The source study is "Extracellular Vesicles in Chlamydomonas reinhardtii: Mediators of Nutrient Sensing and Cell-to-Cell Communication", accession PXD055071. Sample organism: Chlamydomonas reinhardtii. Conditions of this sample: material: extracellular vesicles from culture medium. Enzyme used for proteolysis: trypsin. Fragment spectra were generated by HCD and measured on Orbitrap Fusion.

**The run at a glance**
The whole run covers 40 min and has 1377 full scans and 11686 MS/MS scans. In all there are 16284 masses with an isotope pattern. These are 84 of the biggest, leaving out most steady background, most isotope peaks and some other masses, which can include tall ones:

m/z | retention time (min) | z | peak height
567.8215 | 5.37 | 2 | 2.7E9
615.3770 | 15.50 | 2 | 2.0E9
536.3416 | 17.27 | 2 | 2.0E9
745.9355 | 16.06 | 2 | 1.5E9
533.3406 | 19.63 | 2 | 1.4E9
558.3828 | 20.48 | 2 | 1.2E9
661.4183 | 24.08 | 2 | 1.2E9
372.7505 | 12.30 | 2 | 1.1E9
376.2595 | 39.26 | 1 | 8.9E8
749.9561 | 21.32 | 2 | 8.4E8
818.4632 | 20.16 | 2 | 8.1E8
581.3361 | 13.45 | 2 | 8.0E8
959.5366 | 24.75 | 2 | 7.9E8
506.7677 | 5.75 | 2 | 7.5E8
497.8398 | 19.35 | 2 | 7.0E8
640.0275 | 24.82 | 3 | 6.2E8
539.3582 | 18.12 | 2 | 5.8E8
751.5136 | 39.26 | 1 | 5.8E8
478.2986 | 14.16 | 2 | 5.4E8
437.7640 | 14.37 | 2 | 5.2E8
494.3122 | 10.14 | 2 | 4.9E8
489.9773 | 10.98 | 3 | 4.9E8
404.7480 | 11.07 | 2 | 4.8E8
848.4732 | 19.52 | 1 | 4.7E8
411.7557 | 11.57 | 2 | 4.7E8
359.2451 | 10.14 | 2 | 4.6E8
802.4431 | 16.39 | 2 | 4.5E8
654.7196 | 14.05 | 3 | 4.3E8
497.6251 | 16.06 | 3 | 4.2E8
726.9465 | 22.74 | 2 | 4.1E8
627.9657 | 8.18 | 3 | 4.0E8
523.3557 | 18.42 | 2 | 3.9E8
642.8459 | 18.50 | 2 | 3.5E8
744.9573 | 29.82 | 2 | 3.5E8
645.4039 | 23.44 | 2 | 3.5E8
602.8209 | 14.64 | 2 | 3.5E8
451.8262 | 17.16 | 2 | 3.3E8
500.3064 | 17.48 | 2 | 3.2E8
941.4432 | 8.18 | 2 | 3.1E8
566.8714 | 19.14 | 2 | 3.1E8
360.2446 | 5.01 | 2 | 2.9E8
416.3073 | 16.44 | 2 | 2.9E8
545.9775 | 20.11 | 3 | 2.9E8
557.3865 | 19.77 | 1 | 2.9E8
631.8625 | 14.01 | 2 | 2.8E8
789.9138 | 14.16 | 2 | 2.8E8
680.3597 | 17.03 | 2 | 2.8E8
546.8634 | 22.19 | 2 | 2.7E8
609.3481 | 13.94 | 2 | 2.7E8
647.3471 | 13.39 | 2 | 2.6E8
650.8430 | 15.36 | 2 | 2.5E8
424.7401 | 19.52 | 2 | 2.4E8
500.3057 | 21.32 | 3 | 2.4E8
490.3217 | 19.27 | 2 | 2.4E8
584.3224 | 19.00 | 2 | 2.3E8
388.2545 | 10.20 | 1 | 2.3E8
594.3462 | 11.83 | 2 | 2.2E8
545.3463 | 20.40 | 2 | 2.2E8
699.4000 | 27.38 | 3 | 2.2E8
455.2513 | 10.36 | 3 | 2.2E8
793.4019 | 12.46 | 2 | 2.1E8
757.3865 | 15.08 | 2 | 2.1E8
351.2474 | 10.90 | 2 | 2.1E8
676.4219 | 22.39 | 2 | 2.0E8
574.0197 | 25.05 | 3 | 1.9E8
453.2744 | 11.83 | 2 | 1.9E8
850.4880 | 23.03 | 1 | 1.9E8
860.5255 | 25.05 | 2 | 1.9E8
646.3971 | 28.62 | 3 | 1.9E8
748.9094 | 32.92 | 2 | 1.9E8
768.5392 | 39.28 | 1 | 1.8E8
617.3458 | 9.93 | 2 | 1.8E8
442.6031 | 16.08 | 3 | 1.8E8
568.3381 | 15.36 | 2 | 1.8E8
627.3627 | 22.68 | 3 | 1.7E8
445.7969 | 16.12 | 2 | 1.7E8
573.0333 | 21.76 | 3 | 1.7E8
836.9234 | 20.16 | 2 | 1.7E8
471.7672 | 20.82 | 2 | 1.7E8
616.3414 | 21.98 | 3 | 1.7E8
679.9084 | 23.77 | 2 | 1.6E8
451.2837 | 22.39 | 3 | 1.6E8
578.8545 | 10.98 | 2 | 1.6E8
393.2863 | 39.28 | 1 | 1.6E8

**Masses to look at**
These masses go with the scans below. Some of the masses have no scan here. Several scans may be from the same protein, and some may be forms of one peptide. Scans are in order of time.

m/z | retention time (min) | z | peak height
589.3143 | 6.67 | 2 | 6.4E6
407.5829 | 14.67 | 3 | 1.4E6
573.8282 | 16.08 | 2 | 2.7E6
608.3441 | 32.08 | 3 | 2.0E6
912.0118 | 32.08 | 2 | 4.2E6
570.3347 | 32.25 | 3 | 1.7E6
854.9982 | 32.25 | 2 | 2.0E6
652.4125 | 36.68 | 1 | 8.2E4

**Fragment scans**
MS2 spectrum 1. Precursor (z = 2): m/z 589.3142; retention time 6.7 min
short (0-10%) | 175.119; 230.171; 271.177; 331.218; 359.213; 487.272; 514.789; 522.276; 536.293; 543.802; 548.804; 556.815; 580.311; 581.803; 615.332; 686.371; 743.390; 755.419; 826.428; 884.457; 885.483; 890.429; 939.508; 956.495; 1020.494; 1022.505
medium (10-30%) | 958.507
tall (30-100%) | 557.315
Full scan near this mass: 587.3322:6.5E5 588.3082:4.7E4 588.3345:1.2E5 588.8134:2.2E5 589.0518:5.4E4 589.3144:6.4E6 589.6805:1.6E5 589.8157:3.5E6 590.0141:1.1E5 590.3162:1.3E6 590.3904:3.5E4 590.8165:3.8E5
Likeliest peptide: [+229.1629]-EQQAGM[+15.9949]LR
Assignment confidence: strong
Lower-ranked matches: n/a
From: Uncharacterized protein (CHLRE_04g226850v5, A0A2K3DUQ0)
Peak annotations:
- 175.119: y1
- 230.171: intact tag
- 271.177: y2-NH3
- 331.218: a1
- 359.213: b1
- 487.272: b2
- 557.315: prec-CH4SO^2
- 580.311: prec-H2O^2
- 615.332: b3
- 686.371: b4
- 743.390: b5
- 755.419: y7-CH4SO
- 826.428: b6-CH4SO
- 890.429: b6
- 939.508: b7-CH4SO

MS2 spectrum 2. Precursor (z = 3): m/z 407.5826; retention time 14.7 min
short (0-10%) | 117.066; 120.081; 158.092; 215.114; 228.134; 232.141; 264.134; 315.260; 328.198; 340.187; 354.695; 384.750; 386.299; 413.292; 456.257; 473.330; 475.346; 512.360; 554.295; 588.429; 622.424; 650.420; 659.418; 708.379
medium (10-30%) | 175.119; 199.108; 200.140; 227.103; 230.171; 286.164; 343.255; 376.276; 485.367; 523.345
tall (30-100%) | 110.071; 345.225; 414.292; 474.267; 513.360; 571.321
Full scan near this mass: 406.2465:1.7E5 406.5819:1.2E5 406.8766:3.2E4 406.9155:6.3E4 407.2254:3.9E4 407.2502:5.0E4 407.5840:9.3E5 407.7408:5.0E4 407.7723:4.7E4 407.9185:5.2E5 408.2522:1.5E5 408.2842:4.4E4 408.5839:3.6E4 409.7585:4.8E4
Likeliest peptide: [+229.1629]-IAVHPELGR
Assignment confidence: very strong
Lower-ranked matches: n/a
From: RNA cytidine acetyltransferase (CHLRE_03g192850v5, A0A2K3DYI2)
Peak annotations:
- 110.071: imm H
- 158.092: y1-NH3
- 175.119: y1
- 199.108: int PE-CO
- 215.114: y2-NH3
- 227.103: int PE
- 230.171: intact tag
- 232.141: y2
- 286.164: y5^2
- 315.260: a1
- 328.198: y3-NH3
- 340.187: int PEL
- 343.255: b1
- 345.225: y3
- 354.695: y6^2
- 386.299: a2
- 414.292: b2
- 456.257: y4-H2O
- 474.267: y4
- 485.367: a3
- 513.360: b3
- 554.295: y5-NH3
- 571.321: y5
- 622.424: a4
- 650.420: b4
- 708.379: y6

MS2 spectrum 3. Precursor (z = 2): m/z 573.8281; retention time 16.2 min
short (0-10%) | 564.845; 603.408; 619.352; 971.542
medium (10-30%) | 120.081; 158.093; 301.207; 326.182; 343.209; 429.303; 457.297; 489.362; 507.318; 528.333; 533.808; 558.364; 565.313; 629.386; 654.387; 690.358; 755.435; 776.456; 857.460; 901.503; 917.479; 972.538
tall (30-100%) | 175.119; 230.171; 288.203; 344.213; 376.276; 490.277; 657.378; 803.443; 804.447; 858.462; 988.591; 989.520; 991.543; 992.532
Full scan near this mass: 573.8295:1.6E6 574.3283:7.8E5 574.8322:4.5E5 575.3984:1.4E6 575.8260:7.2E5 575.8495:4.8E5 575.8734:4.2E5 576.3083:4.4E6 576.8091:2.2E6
Likeliest peptide: [+229.1629]-NIAEFPAR
Assignment confidence: very strong
Lower-ranked matches: n/a
From: L-ascorbate peroxidase (apx1, O49822)
Peak annotations:
- 120.081: imm F
- 158.093: y1-NH3
- 175.119: y1
- 230.171: intact tag
- 326.182: y3-NH3
- 343.209: y3
- 344.213: b1
- 429.303: a2
- 457.297: b2
- 490.277: y4
- 528.333: b3
- 565.313: prec-NH3^2
- 629.386: a4
- 657.378: b4
- 690.358: y6
- 776.456: a5
- 803.443: y7
- 804.447: b5
- 901.503: b6
- 972.538: b7

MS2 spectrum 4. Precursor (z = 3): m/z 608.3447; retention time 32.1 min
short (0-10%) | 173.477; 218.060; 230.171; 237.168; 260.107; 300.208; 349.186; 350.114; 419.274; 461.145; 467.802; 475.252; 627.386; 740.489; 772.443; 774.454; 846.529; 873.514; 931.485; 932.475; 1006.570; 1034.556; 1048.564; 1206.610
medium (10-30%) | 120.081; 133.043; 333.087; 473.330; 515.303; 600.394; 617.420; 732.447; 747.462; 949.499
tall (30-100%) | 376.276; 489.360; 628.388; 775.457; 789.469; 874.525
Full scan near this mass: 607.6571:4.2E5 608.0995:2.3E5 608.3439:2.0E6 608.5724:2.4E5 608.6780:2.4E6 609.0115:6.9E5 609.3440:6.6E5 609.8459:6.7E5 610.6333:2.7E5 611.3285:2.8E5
Likeliest peptide: [+229.1629]-GLDLFVC[+57.0215]GDQIK[+229.1629]
Assignment confidence: very strong
Lower-ranked matches: n/a
From: aspartate-semialdehyde dehydrogenase (CHLRE_09g389689v5, A8J173)
Peak annotations:
- 120.081: imm F
- 133.043: imm C(cam)
- 218.060: int C[+57.0215]G
- 230.171: intact tag
- 260.107: int VC[+57.0215]
- 333.087: int C[+57.0215]GD
- 376.276: y1
- 461.145: int C[+57.0215]GDQ
- 475.252: y6^2
- 489.360: y2
- 515.303: b3
- 600.394: y3-NH3
- 617.420: y3
- 628.388: b4
- 732.447: y4
- 747.462: a5
- 772.443: y5-NH3
- 775.457: b5
- 789.469: y5
- 846.529: a6
- 874.525: b6
- 931.485: y6-H2O
- 932.475: y6-NH3
- 949.499: y6
- 1034.556: b7
- 1048.564: y7
- 1206.610: b9

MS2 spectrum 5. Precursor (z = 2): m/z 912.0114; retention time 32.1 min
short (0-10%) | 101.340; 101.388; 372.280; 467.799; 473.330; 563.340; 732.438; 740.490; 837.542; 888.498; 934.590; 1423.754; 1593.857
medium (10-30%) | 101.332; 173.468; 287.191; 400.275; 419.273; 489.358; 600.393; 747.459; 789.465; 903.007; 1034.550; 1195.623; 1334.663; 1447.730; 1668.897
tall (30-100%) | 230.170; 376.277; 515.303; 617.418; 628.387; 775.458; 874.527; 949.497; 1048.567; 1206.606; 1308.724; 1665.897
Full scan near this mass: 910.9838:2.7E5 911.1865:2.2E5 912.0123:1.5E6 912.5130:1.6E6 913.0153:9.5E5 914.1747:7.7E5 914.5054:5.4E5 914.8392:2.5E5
Same neutral mass as scan 4, at another charge and at about the same time. The peaks in common include that scan's b9, y1, y2, y3, y4, y5, y6 and y7.
Likeliest peptide: [+229.1629]-GLDLFVC[+57.0215]GDQIK[+229.1629]
Assignment confidence: very strong
Lower-ranked matches: n/a
From: aspartate-semialdehyde dehydrogenase (CHLRE_09g389689v5, A8J173)
Peak annotations:
- 230.170: intact tag
- 287.191: b1
- 372.280: a2
- 376.277: y1
- 400.275: b2
- 489.358: y2
- 515.303: b3
- 600.393: y3-NH3
- 617.418: y3
- 628.387: b4
- 732.438: y4
- 747.459: a5
- 775.458: b5
- 789.465: y5
- 874.527: b6
- 903.007: prec-H2O^2
- 949.497: y6
- 1034.550: b7
- 1048.567: y7
- 1195.623: y8
- 1206.606: b9
- 1308.724: y9
- 1334.663: b10
- 1423.754: y10
- 1447.730: b11

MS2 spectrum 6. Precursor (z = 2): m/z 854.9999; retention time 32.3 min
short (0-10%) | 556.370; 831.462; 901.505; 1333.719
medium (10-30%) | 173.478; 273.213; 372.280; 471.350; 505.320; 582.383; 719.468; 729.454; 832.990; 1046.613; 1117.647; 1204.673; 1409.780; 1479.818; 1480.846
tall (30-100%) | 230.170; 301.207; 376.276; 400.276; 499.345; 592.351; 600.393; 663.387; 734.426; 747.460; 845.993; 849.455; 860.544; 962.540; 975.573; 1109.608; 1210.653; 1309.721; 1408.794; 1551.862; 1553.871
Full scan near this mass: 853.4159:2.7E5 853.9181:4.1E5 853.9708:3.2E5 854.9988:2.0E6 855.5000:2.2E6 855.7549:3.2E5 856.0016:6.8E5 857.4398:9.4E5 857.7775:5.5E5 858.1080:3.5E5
Likeliest peptide: [+229.1629]-AVVTFLDAASEK[+229.1629]
Assignment confidence: very strong
Lower-ranked matches: n/a
From: RNA cytidine acetyltransferase (CHLRE_03g192850v5, A0A2K3DYI2)
Peak annotations:
- 230.170: intact tag
- 273.213: a1
- 301.207: b1
- 372.280: a2
- 376.276: y1
- 400.276: b2
- 471.350: a3
- 499.345: b3
- 505.320: y2
- 582.383: b4-H2O
- 592.351: y3
- 600.393: b4
- 663.387: y4
- 719.468: a5
- 729.454: b5-H2O
- 734.426: y5
- 747.460: b5
- 845.993: prec-H2O^2
- 849.455: y6
- 860.544: b6
- 962.540: y7
- 975.573: b7
- 1046.613: b8
- 1109.608: y8
- 1117.647: b9
- 1204.673: b10
- 1210.653: y9
- 1309.721: y10
- 1333.719: b11
- 1408.794: y11

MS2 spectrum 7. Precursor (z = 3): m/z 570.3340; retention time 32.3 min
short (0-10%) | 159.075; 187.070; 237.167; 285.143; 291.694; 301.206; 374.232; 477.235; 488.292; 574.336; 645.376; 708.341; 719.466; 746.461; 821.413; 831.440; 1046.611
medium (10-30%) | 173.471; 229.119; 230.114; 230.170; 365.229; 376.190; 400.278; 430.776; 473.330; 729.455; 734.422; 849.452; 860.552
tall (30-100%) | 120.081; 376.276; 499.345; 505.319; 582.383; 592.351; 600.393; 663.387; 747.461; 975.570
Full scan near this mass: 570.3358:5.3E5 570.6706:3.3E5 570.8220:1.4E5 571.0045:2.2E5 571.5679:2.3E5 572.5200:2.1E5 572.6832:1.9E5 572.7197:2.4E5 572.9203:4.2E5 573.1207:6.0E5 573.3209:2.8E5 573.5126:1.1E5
Same neutral mass as scan 6, at another charge and at about the same time. Recurring here: that scan's b7, b8, y1, y2, y3, y4, y5 and y6.
Likeliest peptide: [+229.1629]-AVVTFLDAASEK[+229.1629]
Assignment confidence: very strong
Lower-ranked matches: n/a
From: RNA cytidine acetyltransferase (CHLRE_03g192850v5, A0A2K3DYI2)
Peak annotations:
- 120.081: imm F
- 159.075: int AS
- 187.070: int DA
- 229.119: int LD
- 230.114: int AAS
- 230.170: intact tag
- 301.206: b1
- 376.190: int FLD
- 376.276: y1
- 400.278: b2
- 477.235: int TFLD
- 488.292: y2-NH3
- 499.345: b3
- 505.319: y2
- 574.336: y3-H2O
- 582.383: b4-H2O
- 592.351: y3
- 600.393: b4
- 645.376: y4-H2O
- 663.387: y4
- 719.466: a5
- 729.455: b5-H2O
- 734.422: y5
- 747.461: b5
- 831.440: y6-H2O
- 849.452: y6
- 860.552: b6
- 975.570: b7
- 1046.611: b8

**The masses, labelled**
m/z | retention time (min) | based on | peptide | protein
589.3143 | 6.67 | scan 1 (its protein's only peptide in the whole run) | [+229.1629]-EQQAGM[+15.9949]LR | Uncharacterized protein (A0A2K3DUQ0) (rests on one peptide)
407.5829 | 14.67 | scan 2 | [+229.1629]-IAVHPELGR | RNA cytidine acetyltransferase (A0A2K3DYI2)
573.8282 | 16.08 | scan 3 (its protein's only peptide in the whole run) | [+229.1629]-NIAEFPAR | apx1 (rests on one peptide)
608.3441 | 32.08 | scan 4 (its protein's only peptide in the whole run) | [+229.1629]-GLDLFVC[+57.0215]GDQIK[+229.1629] | aspartate-semialdehyde dehydrogenase (A8J173) (rests on one peptide)
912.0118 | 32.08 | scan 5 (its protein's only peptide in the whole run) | [+229.1629]-GLDLFVC[+57.0215]GDQIK[+229.1629] | aspartate-semialdehyde dehydrogenase (A8J173) (rests on one peptide)
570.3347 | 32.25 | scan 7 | [+229.1629]-AVVTFLDAASEK[+229.1629] | RNA cytidine acetyltransferase (A0A2K3DYI2)
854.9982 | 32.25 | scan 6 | [+229.1629]-AVVTFLDAASEK[+229.1629] | RNA cytidine acetyltransferase (A0A2K3DYI2)
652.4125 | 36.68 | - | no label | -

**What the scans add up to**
- Scans 2, 6 and 7: 2 peptides of RNA cytidine acetyltransferase (CHLRE_03g192850v5, A0A2K3DYI2). These scans cover residues 266-277 and 642-650 of its 1093 residues.